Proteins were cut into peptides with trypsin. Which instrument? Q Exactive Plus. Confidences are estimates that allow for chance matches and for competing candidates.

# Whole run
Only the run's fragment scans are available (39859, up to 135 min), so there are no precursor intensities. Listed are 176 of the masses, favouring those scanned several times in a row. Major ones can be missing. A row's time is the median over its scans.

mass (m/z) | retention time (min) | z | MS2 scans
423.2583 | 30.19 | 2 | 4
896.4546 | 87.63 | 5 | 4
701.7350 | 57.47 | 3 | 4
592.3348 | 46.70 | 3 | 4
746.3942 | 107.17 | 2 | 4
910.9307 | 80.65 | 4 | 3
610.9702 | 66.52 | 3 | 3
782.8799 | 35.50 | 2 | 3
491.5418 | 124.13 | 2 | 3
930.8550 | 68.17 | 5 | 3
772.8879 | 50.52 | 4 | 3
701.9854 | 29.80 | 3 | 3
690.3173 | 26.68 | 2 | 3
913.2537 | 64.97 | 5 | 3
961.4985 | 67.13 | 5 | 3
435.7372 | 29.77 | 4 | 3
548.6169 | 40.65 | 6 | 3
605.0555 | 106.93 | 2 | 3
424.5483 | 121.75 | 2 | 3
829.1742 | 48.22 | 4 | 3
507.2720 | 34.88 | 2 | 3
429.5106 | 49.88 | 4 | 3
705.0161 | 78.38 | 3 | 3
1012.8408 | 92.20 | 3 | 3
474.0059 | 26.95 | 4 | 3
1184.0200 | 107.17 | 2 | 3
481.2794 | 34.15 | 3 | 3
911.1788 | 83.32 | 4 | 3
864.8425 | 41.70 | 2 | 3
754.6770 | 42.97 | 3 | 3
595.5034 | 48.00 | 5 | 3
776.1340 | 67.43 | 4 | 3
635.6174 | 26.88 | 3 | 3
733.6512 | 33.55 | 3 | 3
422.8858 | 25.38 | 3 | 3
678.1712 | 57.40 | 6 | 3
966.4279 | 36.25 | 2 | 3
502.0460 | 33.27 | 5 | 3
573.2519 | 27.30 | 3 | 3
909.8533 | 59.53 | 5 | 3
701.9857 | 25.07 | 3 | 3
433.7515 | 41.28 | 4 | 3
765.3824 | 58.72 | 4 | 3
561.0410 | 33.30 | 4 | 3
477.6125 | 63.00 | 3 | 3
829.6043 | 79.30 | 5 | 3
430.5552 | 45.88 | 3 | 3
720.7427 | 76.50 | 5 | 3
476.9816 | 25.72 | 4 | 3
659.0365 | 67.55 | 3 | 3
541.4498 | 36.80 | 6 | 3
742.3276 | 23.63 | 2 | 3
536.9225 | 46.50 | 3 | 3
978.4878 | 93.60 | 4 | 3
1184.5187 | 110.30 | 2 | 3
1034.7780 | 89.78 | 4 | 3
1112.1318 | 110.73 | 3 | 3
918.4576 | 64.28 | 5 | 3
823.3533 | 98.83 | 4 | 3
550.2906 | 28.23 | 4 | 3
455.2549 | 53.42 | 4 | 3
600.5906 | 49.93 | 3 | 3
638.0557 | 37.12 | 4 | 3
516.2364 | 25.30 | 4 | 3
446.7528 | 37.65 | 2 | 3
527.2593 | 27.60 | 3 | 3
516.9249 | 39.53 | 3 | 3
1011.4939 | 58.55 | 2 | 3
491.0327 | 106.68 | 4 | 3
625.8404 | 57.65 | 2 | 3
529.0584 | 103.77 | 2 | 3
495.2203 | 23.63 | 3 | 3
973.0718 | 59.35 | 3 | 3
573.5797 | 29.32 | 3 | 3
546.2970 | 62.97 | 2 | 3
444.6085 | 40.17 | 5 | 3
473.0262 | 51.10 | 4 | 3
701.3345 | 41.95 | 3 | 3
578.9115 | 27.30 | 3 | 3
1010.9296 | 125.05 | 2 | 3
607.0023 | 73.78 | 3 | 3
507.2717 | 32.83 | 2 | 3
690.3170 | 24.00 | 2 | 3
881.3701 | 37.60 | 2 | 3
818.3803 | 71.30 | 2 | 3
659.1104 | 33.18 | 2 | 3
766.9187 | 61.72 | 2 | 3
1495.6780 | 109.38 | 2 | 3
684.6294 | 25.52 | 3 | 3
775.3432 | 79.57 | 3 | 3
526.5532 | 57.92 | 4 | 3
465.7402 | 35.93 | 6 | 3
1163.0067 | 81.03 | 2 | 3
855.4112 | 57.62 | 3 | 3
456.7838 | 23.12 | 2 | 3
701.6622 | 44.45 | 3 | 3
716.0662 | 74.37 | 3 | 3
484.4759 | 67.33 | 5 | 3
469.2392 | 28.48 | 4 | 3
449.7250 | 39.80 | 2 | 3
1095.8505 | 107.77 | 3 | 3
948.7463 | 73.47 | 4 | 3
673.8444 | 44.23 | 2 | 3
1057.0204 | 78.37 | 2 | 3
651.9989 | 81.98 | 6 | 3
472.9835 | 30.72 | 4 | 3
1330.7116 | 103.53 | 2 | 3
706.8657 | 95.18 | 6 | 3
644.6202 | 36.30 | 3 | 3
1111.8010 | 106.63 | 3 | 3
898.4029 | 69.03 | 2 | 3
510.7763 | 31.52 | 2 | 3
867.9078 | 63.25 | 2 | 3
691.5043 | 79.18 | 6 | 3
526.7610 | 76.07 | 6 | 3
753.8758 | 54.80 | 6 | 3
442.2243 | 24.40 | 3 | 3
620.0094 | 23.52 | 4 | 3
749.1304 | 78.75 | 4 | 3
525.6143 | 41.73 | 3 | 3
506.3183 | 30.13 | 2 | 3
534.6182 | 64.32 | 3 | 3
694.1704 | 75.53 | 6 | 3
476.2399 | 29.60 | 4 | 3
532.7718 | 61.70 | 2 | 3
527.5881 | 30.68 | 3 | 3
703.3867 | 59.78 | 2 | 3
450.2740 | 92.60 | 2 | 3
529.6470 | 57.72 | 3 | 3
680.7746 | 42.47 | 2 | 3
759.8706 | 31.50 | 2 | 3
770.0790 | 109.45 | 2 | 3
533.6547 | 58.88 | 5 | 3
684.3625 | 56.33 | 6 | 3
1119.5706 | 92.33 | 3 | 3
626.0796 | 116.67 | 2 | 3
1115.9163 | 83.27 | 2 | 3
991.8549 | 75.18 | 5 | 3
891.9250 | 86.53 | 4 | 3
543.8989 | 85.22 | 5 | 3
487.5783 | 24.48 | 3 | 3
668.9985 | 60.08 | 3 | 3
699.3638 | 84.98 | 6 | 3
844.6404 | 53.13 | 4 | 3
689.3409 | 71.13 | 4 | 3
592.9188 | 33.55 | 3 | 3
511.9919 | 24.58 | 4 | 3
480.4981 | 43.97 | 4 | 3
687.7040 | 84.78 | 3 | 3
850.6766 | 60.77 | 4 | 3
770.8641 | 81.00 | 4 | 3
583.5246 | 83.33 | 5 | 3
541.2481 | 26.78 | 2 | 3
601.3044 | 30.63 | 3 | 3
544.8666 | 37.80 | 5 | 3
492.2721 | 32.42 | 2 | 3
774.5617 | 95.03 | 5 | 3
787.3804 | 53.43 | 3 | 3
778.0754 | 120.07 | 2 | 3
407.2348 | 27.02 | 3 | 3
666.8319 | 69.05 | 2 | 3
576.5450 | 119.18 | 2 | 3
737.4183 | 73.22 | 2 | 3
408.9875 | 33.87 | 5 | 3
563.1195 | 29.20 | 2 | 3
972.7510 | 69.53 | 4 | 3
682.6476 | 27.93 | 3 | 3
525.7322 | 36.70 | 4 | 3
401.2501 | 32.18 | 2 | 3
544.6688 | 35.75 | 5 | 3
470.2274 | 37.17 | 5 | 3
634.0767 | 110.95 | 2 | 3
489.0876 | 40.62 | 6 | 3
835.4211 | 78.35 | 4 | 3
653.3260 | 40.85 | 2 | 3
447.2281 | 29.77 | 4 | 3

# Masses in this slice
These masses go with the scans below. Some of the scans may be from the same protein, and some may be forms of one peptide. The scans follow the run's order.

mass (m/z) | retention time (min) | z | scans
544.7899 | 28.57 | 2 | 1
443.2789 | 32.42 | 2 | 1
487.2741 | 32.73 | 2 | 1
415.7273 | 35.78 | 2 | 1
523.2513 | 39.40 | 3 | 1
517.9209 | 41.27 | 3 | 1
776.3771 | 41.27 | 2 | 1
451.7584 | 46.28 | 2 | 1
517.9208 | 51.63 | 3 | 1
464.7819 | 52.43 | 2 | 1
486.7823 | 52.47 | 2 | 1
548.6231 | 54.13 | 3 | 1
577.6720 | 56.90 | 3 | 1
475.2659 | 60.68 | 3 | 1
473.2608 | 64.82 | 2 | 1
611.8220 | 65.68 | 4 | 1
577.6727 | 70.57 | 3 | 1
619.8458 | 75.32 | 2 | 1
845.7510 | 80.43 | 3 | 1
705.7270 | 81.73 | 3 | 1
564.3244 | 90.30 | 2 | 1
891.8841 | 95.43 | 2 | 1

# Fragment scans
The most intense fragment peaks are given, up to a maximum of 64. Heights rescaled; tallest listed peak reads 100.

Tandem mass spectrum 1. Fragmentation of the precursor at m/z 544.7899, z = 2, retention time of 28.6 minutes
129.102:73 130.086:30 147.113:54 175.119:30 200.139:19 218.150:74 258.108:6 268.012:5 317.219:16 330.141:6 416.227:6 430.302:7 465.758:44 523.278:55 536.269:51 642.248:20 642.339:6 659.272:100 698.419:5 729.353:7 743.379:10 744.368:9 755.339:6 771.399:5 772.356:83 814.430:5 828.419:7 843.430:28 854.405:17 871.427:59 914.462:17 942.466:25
Peaks accounted for: {"129.102": "y1-H2O", "130.086": "y1-NH3", "147.113": "y1", "200.139": "y2-H2O", "218.150": "y2", "317.219": "y3", "330.141": "b5++", "430.302": "y4", "642.248": "b5-NH3", "659.272": "b5", "744.368": "a6", "755.339": "b6-NH3", "772.356": "b6", "843.430": "a7", "854.405": "b7-NH3", "871.427": "b7", "942.466": "b8"}
Best candidate: [+43.0058]-TRDNEIVAK
Estimated probability: 85%
Next best: anything else [15%]

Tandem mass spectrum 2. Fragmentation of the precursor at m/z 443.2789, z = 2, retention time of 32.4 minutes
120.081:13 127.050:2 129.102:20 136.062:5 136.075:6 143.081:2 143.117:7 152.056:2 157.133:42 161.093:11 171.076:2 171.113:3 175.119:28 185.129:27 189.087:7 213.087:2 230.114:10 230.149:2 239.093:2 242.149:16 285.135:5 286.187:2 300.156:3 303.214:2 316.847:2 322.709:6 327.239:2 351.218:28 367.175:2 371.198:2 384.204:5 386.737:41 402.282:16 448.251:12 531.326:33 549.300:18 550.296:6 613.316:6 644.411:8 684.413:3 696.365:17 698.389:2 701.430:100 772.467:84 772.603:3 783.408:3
Peaks accounted for: {"143.117": "int. GL-CO", "157.133": "a2", "171.113": "int. GL", "175.119": "y1", "185.129": "b2", "242.149": "b3", "286.187": "y2-NH3", "300.156": "int. GLE", "303.214": "y2", "322.709": "y5++", "351.218": "y6++", "386.737": "y7++", "402.282": "y3", "531.326": "y4", "644.411": "y5", "701.430": "y6", "772.467": "y7"}
Best candidate: IAGLEVKR
Estimated probability: 99%

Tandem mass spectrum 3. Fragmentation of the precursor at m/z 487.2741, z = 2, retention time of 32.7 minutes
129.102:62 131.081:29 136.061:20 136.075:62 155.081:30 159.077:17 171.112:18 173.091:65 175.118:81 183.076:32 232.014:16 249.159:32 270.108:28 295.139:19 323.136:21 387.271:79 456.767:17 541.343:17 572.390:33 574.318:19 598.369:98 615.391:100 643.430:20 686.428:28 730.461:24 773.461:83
Peaks accounted for: {"131.081": "int. AS-CO", "159.077": "int. AS", "173.091": "a2", "175.118": "y1", "183.076": "b2-H2O", "270.108": "b3-H2O", "387.271": "y3", "541.343": "y4-NH3", "598.369": "y5-NH3", "615.391": "y5", "686.428": "y6", "773.461": "y7"}
Best candidate: EASAGK[+43.0058]LVR
Estimated probability: 90%

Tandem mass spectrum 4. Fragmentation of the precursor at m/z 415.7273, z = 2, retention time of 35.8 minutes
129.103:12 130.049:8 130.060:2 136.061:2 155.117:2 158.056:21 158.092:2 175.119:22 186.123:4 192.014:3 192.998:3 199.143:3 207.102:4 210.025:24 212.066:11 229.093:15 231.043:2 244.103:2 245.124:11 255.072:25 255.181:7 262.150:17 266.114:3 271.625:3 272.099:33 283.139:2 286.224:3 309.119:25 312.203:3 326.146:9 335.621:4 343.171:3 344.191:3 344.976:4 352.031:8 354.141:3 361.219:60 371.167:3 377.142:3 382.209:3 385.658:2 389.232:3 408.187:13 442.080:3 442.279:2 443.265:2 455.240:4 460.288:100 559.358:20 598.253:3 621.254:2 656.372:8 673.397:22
Peaks accounted for: {"130.060": "a1", "158.056": "b1", "158.092": "y1-NH3", "175.119": "y1", "199.143": "int. VV", "244.103": "a2", "245.124": "y2-NH3", "255.072": "b2-NH3", "262.150": "y2", "272.099": "b2", "343.171": "a3", "344.191": "y3-NH3", "354.141": "b3-NH3", "361.219": "y3", "371.167": "b3", "442.279": "y4-H2O", "443.265": "y4-NH3", "460.288": "y4", "559.358": "y5", "656.372": "y6-NH3", "673.397": "y6"}
Best candidate: [+43.0058]-NNVVVSR
Estimated probability: 90%

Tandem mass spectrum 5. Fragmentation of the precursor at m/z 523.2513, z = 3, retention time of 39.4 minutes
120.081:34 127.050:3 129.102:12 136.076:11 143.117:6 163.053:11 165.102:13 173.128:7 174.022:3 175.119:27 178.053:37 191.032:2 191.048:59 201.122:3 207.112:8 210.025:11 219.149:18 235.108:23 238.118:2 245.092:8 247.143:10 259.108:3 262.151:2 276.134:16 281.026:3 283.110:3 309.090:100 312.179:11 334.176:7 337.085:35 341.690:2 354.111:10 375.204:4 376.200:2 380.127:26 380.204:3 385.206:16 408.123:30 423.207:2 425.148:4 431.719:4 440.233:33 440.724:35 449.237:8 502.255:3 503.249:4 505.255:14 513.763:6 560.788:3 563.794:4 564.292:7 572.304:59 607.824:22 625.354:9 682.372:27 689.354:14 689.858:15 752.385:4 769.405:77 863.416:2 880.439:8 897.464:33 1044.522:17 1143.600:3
Peaks accounted for: {"120.081": "imm F", "136.076": "imm Y", "163.053": "a1", "175.119": "y1", "191.048": "b1", "207.112": "int. YA-CO", "219.149": "int. VF-CO", "235.108": "int. YA", "247.143": "int. VF", "276.134": "int. FQ", "312.179": "y2", "334.176": "int. YAV", "341.690": "y6++", "354.111": "b2", "375.204": "int. VFQ", "376.200": "y7-H2O++", "385.206": "y7++", "423.207": "y3-NH3", "425.148": "b3", "440.233": "y3", "440.724": "y8-NH3++", "449.237": "y8++", "513.763": "y9-H2O++", "563.794": "y10-NH3++", "572.304": "y10++", "607.824": "y11++", "625.354": "y5", "682.372": "y6", "689.354": "y12++", "689.858": "y12++ isotope", "752.385": "y7-NH3", "769.405": "y7", "880.439": "y8-NH3", "897.464": "y8", "1044.522": "y9", "1143.600": "y10"}
Best candidate: [+43.0058]-M[+15.9949]YAVFQSGGKQHR
Estimated probability: 90%

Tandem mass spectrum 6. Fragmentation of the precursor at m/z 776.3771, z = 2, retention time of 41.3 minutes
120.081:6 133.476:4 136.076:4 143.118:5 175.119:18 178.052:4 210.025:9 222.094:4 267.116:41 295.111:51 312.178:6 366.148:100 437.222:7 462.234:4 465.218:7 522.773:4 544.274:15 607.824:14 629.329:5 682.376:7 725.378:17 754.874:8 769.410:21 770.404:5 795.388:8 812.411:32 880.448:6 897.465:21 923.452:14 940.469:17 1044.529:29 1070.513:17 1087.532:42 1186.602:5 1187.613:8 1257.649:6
Peaks accounted for: {"120.081": "imm F", "136.076": "imm Y", "175.119": "y1", "267.116": "a2", "295.111": "b2", "312.178": "y2", "366.148": "b3", "437.222": "a4", "462.234": "int. VFQS", "465.218": "b4", "544.274": "y9++", "629.329": "y11++", "725.378": "y6", "795.388": "y7-NH3", "812.411": "y7", "923.452": "y8-NH3", "940.469": "y8", "1070.513": "y9-NH3", "1087.532": "y9", "1186.602": "y10", "1257.649": "y11"}
Best candidate: MYAVFQSGGK[+43.0058]QHR
Estimated probability: 90%

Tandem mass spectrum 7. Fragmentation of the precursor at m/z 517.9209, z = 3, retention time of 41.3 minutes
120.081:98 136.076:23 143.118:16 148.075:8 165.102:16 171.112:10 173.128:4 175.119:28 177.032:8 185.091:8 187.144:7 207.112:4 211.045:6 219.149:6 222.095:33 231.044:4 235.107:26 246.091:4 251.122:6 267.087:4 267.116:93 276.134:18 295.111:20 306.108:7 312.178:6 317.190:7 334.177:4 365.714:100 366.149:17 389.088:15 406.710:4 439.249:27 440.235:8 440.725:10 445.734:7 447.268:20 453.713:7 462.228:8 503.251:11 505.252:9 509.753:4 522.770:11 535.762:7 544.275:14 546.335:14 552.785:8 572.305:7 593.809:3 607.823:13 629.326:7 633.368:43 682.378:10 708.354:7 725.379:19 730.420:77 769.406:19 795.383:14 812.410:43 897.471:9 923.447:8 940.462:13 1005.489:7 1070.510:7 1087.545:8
The same neutral mass as scan 6, in a different charge state and at about the same time. The peaks in common include that scan's y1, y2, y6, y7, y8, y9, y9++ and y11++.
Peaks accounted for: {"120.081": "imm F", "136.076": "imm Y", "143.118": "int. AV-CO", "171.112": "int. AV", "175.119": "y1", "207.112": "int. YA-CO", "235.107": "int. YA", "267.116": "a2", "276.134": "int. FQ", "295.111": "b2", "312.178": "y2", "334.177": "int. YAV", "366.149": "b3", "406.710": "y7++", "440.235": "y3", "462.228": "y8-NH3++", "535.762": "y9-NH3++", "544.275": "y9++", "593.809": "y10++", "629.326": "y11++", "708.354": "y6-NH3", "725.379": "y6", "795.383": "y7-NH3", "812.410": "y7", "923.447": "y8-NH3", "940.462": "y8", "1070.510": "y9-NH3", "1087.545": "y9"}
Best candidate: MYAVFQSGGK[+43.0058]QHR
Estimated probability: 85%
Next best: anything else [15%]

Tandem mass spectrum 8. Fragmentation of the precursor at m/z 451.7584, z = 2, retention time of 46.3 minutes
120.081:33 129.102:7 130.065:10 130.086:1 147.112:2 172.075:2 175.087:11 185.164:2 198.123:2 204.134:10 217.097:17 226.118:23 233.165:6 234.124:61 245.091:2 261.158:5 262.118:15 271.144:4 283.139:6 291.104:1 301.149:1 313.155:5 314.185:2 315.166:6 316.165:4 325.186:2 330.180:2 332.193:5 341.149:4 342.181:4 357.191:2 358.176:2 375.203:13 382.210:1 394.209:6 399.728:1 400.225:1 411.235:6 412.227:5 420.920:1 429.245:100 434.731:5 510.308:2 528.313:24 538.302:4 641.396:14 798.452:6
Peaks accounted for: {"120.081": "imm F", "129.102": "y1-H2O", "130.086": "y1-NH3", "147.112": "y1", "198.123": "int. PQ-CO", "204.134": "y2", "226.118": "int. PQ", "233.165": "int. FL-CO", "234.124": "a2", "245.091": "b2-NH3", "261.158": "int. FL", "262.118": "b2", "283.139": "int. PQG", "314.185": "y3-H2O", "315.166": "y3-NH3", "325.186": "int. VPQ", "332.193": "y3", "357.191": "b3-H2O", "358.176": "b3-NH3", "375.203": "b3", "382.210": "int. VPQG", "411.235": "y4-H2O", "429.245": "y4", "528.313": "y5", "641.396": "y6"}
Best candidate: NFLVPQGK
Estimated probability: 99%

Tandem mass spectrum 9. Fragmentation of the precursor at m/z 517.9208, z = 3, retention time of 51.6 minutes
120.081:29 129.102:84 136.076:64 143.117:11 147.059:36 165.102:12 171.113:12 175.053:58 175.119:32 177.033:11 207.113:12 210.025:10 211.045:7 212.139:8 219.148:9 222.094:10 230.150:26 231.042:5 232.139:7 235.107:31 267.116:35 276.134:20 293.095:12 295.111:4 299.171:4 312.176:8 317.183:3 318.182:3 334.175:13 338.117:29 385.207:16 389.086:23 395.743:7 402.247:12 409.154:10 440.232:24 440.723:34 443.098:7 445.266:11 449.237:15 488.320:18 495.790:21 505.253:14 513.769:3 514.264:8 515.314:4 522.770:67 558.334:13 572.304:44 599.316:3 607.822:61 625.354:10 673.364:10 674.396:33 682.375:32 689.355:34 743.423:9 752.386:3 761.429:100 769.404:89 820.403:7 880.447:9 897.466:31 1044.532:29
Same precursor as scan 7, but 10 min later. A modification may sit on another residue here, which would move the fragments between the two sites. The peaks in common include scan 7's y1, y2 and y3.
Peaks accounted for: {"120.081": "imm F", "136.076": "imm Y", "143.117": "int. AV-CO", "147.059": "a1", "171.113": "int. AV", "175.053": "b1", "175.119": "y1", "207.113": "int. YA-CO", "235.107": "int. YA", "276.134": "int. FQ", "312.176": "y2", "318.182": "int. AVF", "334.175": "int. YAV", "338.117": "b2", "385.207": "y7++", "409.154": "b3", "440.232": "y3", "440.723": "y8-NH3++", "449.237": "y8++", "513.769": "y9-H2O++", "522.770": "y9++", "572.304": "y10++", "607.822": "y11++", "625.354": "y5", "682.375": "y6", "689.355": "y12++", "752.386": "y7-NH3", "769.404": "y7", "897.466": "y8", "1044.532": "y9"}
Best candidate: [+43.0058]-MYAVFQSGGKQHR
Estimated probability: 90%

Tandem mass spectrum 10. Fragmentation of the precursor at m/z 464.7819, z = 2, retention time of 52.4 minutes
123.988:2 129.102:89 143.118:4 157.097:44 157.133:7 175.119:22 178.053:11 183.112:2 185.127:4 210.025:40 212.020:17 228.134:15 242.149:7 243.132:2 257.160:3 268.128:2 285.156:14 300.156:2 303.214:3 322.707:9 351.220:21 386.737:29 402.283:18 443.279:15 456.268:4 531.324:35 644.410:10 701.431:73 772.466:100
Against scan 2, this peptide measures about 43.01 Da heavier. The peaks in common include scan 2's y3, y4, y5, y5++, y6, y6++, y7 and y7++. Shifted by that mass: scan 2's b2 to 228.134, b3 to 285.156.
Peaks accounted for: {"129.102": "a1", "157.097": "b1", "175.119": "y1", "228.134": "b2", "242.149": "int. AGL", "243.132": "int. LE", "257.160": "a3", "285.156": "b3", "300.156": "int. GLE", "303.214": "y2", "322.707": "y5++", "351.220": "y6++", "386.737": "y7++", "402.283": "y3", "456.268": "parent-NH3++", "531.324": "y4", "644.410": "y5", "701.431": "y6", "772.466": "y7"}
Best candidate: [+43.0058]-IAGLEVKR
Estimated probability: 85%
Next best: anything else [15%]

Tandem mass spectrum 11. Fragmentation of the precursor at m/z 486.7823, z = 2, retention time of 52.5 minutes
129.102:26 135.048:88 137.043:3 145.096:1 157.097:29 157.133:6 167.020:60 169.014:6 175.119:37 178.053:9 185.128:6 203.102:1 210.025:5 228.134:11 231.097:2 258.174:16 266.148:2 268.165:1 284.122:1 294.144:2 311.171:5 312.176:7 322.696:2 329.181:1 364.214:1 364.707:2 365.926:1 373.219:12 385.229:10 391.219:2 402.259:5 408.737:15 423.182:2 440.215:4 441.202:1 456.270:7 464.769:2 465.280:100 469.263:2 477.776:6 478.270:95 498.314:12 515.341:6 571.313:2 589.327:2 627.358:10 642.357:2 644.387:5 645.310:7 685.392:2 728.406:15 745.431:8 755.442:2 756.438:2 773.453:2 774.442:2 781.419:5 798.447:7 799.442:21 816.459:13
Peaks accounted for: {"129.102": "a1", "157.097": "b1", "157.133": "int. LA-CO", "175.119": "y1", "185.128": "int. LA", "203.102": "int. TE-CO", "228.134": "b2", "231.097": "int. TE", "258.174": "y4++", "311.171": "b3-H2O", "322.696": "y5++", "329.181": "b3", "364.214": "y6-H2O++", "364.707": "y6-NH3++", "373.219": "y6++", "385.229": "y3-NH3", "402.259": "y3", "408.737": "y7++", "440.215": "b4-H2O", "477.776": "parent-H2O++", "478.270": "parent-NH3++", "498.314": "y4-NH3", "515.341": "y4", "571.313": "b5", "627.358": "y5-NH3", "644.387": "y5", "728.406": "y6-NH3", "745.431": "y6", "781.419": "b7-NH3", "798.447": "b7", "799.442": "y7-NH3"}
Best candidate: [+43.0058]-LATELARR
Estimated probability: 90%

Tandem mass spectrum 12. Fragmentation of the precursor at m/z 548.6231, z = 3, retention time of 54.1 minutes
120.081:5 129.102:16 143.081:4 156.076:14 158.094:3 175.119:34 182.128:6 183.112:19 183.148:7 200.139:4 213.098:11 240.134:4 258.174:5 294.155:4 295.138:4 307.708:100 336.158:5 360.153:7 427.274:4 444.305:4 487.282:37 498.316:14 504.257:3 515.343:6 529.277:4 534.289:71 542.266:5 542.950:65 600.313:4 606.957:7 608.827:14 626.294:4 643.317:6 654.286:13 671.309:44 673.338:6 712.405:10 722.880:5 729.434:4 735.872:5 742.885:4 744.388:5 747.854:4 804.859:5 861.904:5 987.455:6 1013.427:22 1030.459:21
Peaks accounted for: {"120.081": "imm F", "143.081": "b1", "158.094": "y1-NH3", "175.119": "y1", "258.174": "y4++", "307.708": "y5++", "336.158": "b5++", "360.153": "int. PFD", "427.274": "y3-NH3", "444.305": "y3", "487.282": "y8++", "498.316": "y4-NH3", "515.343": "y4", "542.266": "b4", "542.950": "parent-NH3+++", "600.313": "y10-NH3++", "608.827": "y10++", "643.317": "a5", "654.286": "b5-NH3", "671.309": "b5", "673.338": "y11++", "712.405": "y6-NH3", "729.434": "y6", "742.885": "y12-NH3++", "1013.427": "b8-NH3", "1030.459": "b8"}
Best candidate: [+43.0058]-VRENEPFDVALRR
Estimated probability: 80%
Next best: anything else [20%]

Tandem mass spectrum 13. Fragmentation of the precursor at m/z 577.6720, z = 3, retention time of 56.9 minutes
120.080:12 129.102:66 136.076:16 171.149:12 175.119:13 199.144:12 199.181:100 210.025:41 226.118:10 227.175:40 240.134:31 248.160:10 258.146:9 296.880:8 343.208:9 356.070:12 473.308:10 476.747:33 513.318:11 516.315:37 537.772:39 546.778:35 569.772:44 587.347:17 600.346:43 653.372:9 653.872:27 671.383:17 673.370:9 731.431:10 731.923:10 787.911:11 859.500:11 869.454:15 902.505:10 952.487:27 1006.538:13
Peaks accounted for: {"120.080": "imm F", "129.102": "y1-H2O", "199.181": "a2", "227.175": "b2", "248.160": "y2", "516.315": "y4", "587.347": "y5", "902.505": "y8"}
Best candidate: LIVVEKFSVEAPK[+43.0058]TK
Estimated probability: 40%
Next best: anything else [60%]

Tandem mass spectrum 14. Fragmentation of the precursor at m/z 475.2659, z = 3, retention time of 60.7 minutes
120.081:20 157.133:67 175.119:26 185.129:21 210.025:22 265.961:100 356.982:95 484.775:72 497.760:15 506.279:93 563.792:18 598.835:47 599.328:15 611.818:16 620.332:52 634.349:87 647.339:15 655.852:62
Peaks accounted for: {"120.081": "imm F", "157.133": "a2", "175.119": "y1", "185.129": "b2", "497.760": "y7-NH3++", "506.279": "y7++", "563.792": "y8++", "611.818": "y9-NH3++", "620.332": "y9++", "647.339": "y10-NH3++", "655.852": "y10++"}
Best candidate: LALDFRNTFK[+43.0058]R
Estimated probability: 75%
Next best: anything else [25%]

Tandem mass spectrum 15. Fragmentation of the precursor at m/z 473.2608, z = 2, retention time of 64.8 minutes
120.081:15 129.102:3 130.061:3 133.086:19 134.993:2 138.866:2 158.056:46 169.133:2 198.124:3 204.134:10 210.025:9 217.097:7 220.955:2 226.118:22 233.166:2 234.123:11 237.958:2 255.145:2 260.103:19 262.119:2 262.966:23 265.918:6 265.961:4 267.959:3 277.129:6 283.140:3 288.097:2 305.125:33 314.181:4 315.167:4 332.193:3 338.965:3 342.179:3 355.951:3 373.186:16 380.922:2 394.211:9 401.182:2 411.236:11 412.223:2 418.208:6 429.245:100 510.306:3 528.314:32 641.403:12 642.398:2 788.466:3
Compared with scan 8, the neutral mass is about 43.00 Da heavier. Shared peaks include that scan's y2, y3, y4, y5 and y6. Shifted by that mass: that scan's b2 to 305.125, b3 to 418.208.
Peaks accounted for: {"120.081": "imm F", "129.102": "y1-H2O", "130.061": "a1", "158.056": "b1", "198.124": "int. PQ-CO", "204.134": "y2", "226.118": "int. PQ", "277.129": "a2", "283.140": "int. PQG", "288.097": "b2-NH3", "305.125": "b2", "314.181": "y3-H2O", "315.167": "y3-NH3", "332.193": "y3", "401.182": "b3-NH3", "411.236": "y4-H2O", "412.223": "y4-NH3", "418.208": "b3", "429.245": "y4", "528.314": "y5", "641.403": "y6", "788.466": "y7"}
Best candidate: [+43.0058]-NFLVPQGK
Estimated probability: 90%

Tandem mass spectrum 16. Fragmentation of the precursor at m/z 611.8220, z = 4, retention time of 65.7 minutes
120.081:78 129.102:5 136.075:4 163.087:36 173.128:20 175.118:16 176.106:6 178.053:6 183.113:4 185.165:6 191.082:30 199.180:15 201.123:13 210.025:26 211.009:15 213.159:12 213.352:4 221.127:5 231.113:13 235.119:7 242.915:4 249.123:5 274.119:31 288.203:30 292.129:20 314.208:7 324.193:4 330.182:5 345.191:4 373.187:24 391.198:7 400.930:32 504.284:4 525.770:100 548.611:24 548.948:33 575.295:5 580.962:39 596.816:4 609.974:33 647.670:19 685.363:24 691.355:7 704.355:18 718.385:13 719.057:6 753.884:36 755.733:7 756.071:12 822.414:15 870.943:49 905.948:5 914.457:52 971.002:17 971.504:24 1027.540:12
Peaks accounted for: {"120.081": "imm F", "136.075": "imm Y", "163.087": "a1", "173.128": "int. TV-CO", "175.118": "y1", "183.113": "int. TV-H2O", "185.165": "int. VL-CO", "191.082": "b1", "201.123": "int. TV", "213.159": "int. VL", "235.119": "int. PH", "274.119": "b2-H2O", "288.203": "y2", "292.129": "b2", "314.208": "int. TVL", "373.187": "b3-H2O", "391.198": "b3", "504.284": "b4", "525.770": "y8++", "548.611": "y13+++", "548.948": "y13+++ isotope", "580.962": "y14+++", "609.974": "y15+++", "647.670": "y16+++", "685.363": "y17+++", "691.355": "int. PHVNKD", "704.355": "y11++", "718.385": "y18+++", "753.884": "y12++", "822.414": "y13++", "870.943": "y14++", "905.948": "y15-NH3++", "914.457": "y15++", "971.002": "y16++", "971.504": "y16++ isotope", "1027.540": "y17++"}
Best candidate: [+43.0058]-FTVLISPHVNKDARDQYEIR
Estimated probability: 85%
Next best: anything else [15%]

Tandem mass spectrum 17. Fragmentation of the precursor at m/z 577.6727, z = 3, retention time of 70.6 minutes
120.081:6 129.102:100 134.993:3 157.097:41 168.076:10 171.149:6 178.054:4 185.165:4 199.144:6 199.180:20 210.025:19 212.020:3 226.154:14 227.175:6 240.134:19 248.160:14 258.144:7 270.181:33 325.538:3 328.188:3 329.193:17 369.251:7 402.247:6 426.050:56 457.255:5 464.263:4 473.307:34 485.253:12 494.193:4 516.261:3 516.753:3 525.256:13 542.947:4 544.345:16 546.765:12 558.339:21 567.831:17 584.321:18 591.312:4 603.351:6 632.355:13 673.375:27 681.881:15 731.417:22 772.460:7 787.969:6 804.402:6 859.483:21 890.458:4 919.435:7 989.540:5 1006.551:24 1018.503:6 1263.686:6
Peaks accounted for: {"120.081": "imm F", "129.102": "a1", "157.097": "b1", "171.149": "int. VV-CO", "199.144": "int. VV", "226.154": "int. PK", "240.134": "int. EK-H2O", "248.160": "y2", "258.144": "int. EK", "270.181": "b2", "328.188": "y6-H2O++", "369.251": "b3", "473.307": "y4", "544.345": "y5", "567.831": "y10++", "632.355": "y11++", "673.375": "y6", "681.881": "y12++", "731.417": "y13++", "772.460": "y7", "787.969": "y14++", "859.483": "y8", "989.540": "y9-NH3", "1006.551": "y9", "1263.686": "y11"}
Best candidate: [+43.0058]-LIVVEKFSVEAPKTK
Estimated probability: 85%
Next best: anything else [15%]

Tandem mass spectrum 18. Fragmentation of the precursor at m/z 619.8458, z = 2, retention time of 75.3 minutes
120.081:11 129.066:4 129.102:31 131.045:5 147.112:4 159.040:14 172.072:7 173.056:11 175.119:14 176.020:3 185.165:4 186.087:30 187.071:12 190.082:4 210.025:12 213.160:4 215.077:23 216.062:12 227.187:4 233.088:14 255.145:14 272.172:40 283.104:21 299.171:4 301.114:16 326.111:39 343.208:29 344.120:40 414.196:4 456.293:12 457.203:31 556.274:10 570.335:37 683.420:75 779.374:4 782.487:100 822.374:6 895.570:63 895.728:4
Peaks accounted for: {"131.045": "a1", "159.040": "b1", "175.119": "y1", "185.165": "int. IV-CO", "186.087": "int. GQ", "213.160": "int. IV", "216.062": "b2", "255.145": "y2-NH3", "272.172": "y2", "299.171": "int. GQI", "326.111": "b3-H2O", "343.208": "y3", "344.120": "b3", "456.293": "y4", "457.203": "b4", "556.274": "b5", "570.335": "y5", "683.420": "y6", "782.487": "y7", "895.570": "y8"}
Best candidate: [+43.0058]-DGQIVLNIAPR
Estimated probability: 85%
Next best: anything else [15%]

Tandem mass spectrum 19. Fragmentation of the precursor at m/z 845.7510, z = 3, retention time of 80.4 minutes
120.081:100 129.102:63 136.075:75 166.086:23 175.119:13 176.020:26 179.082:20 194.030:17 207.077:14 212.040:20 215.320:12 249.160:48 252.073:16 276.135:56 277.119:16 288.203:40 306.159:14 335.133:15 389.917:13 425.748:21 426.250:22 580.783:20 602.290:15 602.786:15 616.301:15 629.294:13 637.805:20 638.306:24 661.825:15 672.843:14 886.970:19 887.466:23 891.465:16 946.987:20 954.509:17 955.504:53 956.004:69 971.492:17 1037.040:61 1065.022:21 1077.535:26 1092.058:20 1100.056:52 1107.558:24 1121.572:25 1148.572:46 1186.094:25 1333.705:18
Peaks accounted for: {"120.081": "imm F", "136.075": "imm Y", "166.086": "y1", "276.135": "y2-H2O", "277.119": "y2-NH3", "335.133": "b3", "602.290": "b10++", "602.786": "b10++ isotope", "629.294": "b11-NH3++", "637.805": "b11++", "638.306": "b11++ isotope", "886.970": "y17++", "887.466": "y17++ isotope", "891.465": "y8", "946.987": "y18-NH3++", "955.504": "y18++", "956.004": "y18++ isotope", "1037.040": "y19++", "1065.022": "b20++", "1077.535": "y10", "1092.058": "y20-H2O++", "1121.572": "b21++", "1148.572": "y11"}
Best candidate: [+43.0058]-SGFQYHGRVQALADAAREAGLQF
Estimated probability: 70%
Next best: anything else [30%]

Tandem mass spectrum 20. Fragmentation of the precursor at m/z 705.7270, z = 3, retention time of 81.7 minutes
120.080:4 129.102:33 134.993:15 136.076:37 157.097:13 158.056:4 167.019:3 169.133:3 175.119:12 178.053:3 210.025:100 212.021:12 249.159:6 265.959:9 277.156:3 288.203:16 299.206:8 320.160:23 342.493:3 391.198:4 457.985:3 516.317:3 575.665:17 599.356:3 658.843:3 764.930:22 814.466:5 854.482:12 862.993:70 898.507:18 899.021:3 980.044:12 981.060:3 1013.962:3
Peaks accounted for: {"129.102": "a1", "136.076": "imm Y", "157.097": "b1", "175.119": "y1", "249.159": "int. YL-CO", "277.156": "int. YL", "320.160": "b2", "391.198": "b3", "575.665": "y15+++", "764.930": "y13++", "814.466": "y14++", "854.482": "y15-NH3++", "862.993": "y15++", "898.507": "y16++", "980.044": "y17++"}
Best candidate: [+43.0058]-IYAPVGTHETLLAYLVRR
Estimated probability: 40%
Next best: anything else [60%]

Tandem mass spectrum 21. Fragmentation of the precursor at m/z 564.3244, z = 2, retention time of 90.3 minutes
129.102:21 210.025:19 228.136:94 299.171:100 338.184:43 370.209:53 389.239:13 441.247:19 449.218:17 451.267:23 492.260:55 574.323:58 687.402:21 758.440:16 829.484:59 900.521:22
Peaks accounted for: {"129.102": "y1-H2O", "228.136": "b2", "299.171": "b3", "370.209": "b4", "389.239": "y3", "441.247": "b5", "574.323": "y5", "687.402": "y6", "758.440": "y7", "829.484": "y8", "900.521": "y9"}
Best candidate: [+43.0058]-ALAAALGQIEK
Estimated probability: 90%

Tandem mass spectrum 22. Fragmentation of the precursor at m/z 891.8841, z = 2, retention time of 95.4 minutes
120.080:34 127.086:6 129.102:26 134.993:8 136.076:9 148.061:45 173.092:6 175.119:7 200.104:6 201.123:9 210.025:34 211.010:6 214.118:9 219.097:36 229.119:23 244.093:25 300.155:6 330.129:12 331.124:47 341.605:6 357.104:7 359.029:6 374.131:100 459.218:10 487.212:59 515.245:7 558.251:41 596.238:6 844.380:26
Peaks accounted for: {"120.080": "imm F", "148.061": "y1", "200.104": "int. QA", "201.123": "int. DL-CO", "219.097": "y2", "229.119": "int. DL", "244.093": "int. QD", "300.155": "int. DLA", "330.129": "y3-H2O", "357.104": "b3-NH3", "374.131": "b3", "459.218": "a4", "487.212": "b4", "558.251": "b5", "844.380": "b8"}
Best candidate: [+43.0058]-SQDLASQAEESFVEAE
Estimated probability: 40%
Next best: anything else [60%]

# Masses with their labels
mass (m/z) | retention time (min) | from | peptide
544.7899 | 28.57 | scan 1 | [+43.0058]-TRDNEIVAK
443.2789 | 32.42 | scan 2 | IAGLEVKR
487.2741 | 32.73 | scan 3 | EASAGK[+43.0058]LVR
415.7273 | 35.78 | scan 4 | [+43.0058]-NNVVVSR
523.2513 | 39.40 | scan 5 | [+43.0058]-M[+15.9949]YAVFQSGGKQHR
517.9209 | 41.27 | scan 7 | MYAVFQSGGK[+43.0058]QHR
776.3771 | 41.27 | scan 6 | MYAVFQSGGK[+43.0058]QHR
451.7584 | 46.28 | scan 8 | NFLVPQGK
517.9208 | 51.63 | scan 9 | [+43.0058]-MYAVFQSGGKQHR
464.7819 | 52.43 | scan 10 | [+43.0058]-IAGLEVKR
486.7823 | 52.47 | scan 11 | [+43.0058]-LATELARR
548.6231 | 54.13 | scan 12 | [+43.0058]-VRENEPFDVALRR (uncertain)
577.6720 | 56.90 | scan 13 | LIVVEKFSVEAPK[+43.0058]TK (only a guess)
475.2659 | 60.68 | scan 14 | LALDFRNTFK[+43.0058]R (uncertain)
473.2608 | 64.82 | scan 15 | [+43.0058]-NFLVPQGK
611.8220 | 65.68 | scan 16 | [+43.0058]-FTVLISPHVNKDARDQYEIR
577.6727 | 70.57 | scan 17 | [+43.0058]-LIVVEKFSVEAPKTK
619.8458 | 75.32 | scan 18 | [+43.0058]-DGQIVLNIAPR
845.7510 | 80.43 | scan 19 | [+43.0058]-SGFQYHGRVQALADAAREAGLQF (uncertain)
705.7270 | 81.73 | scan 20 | [+43.0058]-IYAPVGTHETLLAYLVRR (only a guess)
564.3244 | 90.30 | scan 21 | [+43.0058]-ALAAALGQIEK
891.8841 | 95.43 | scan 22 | [+43.0058]-SQDLASQAEESFVEAE (only a guess)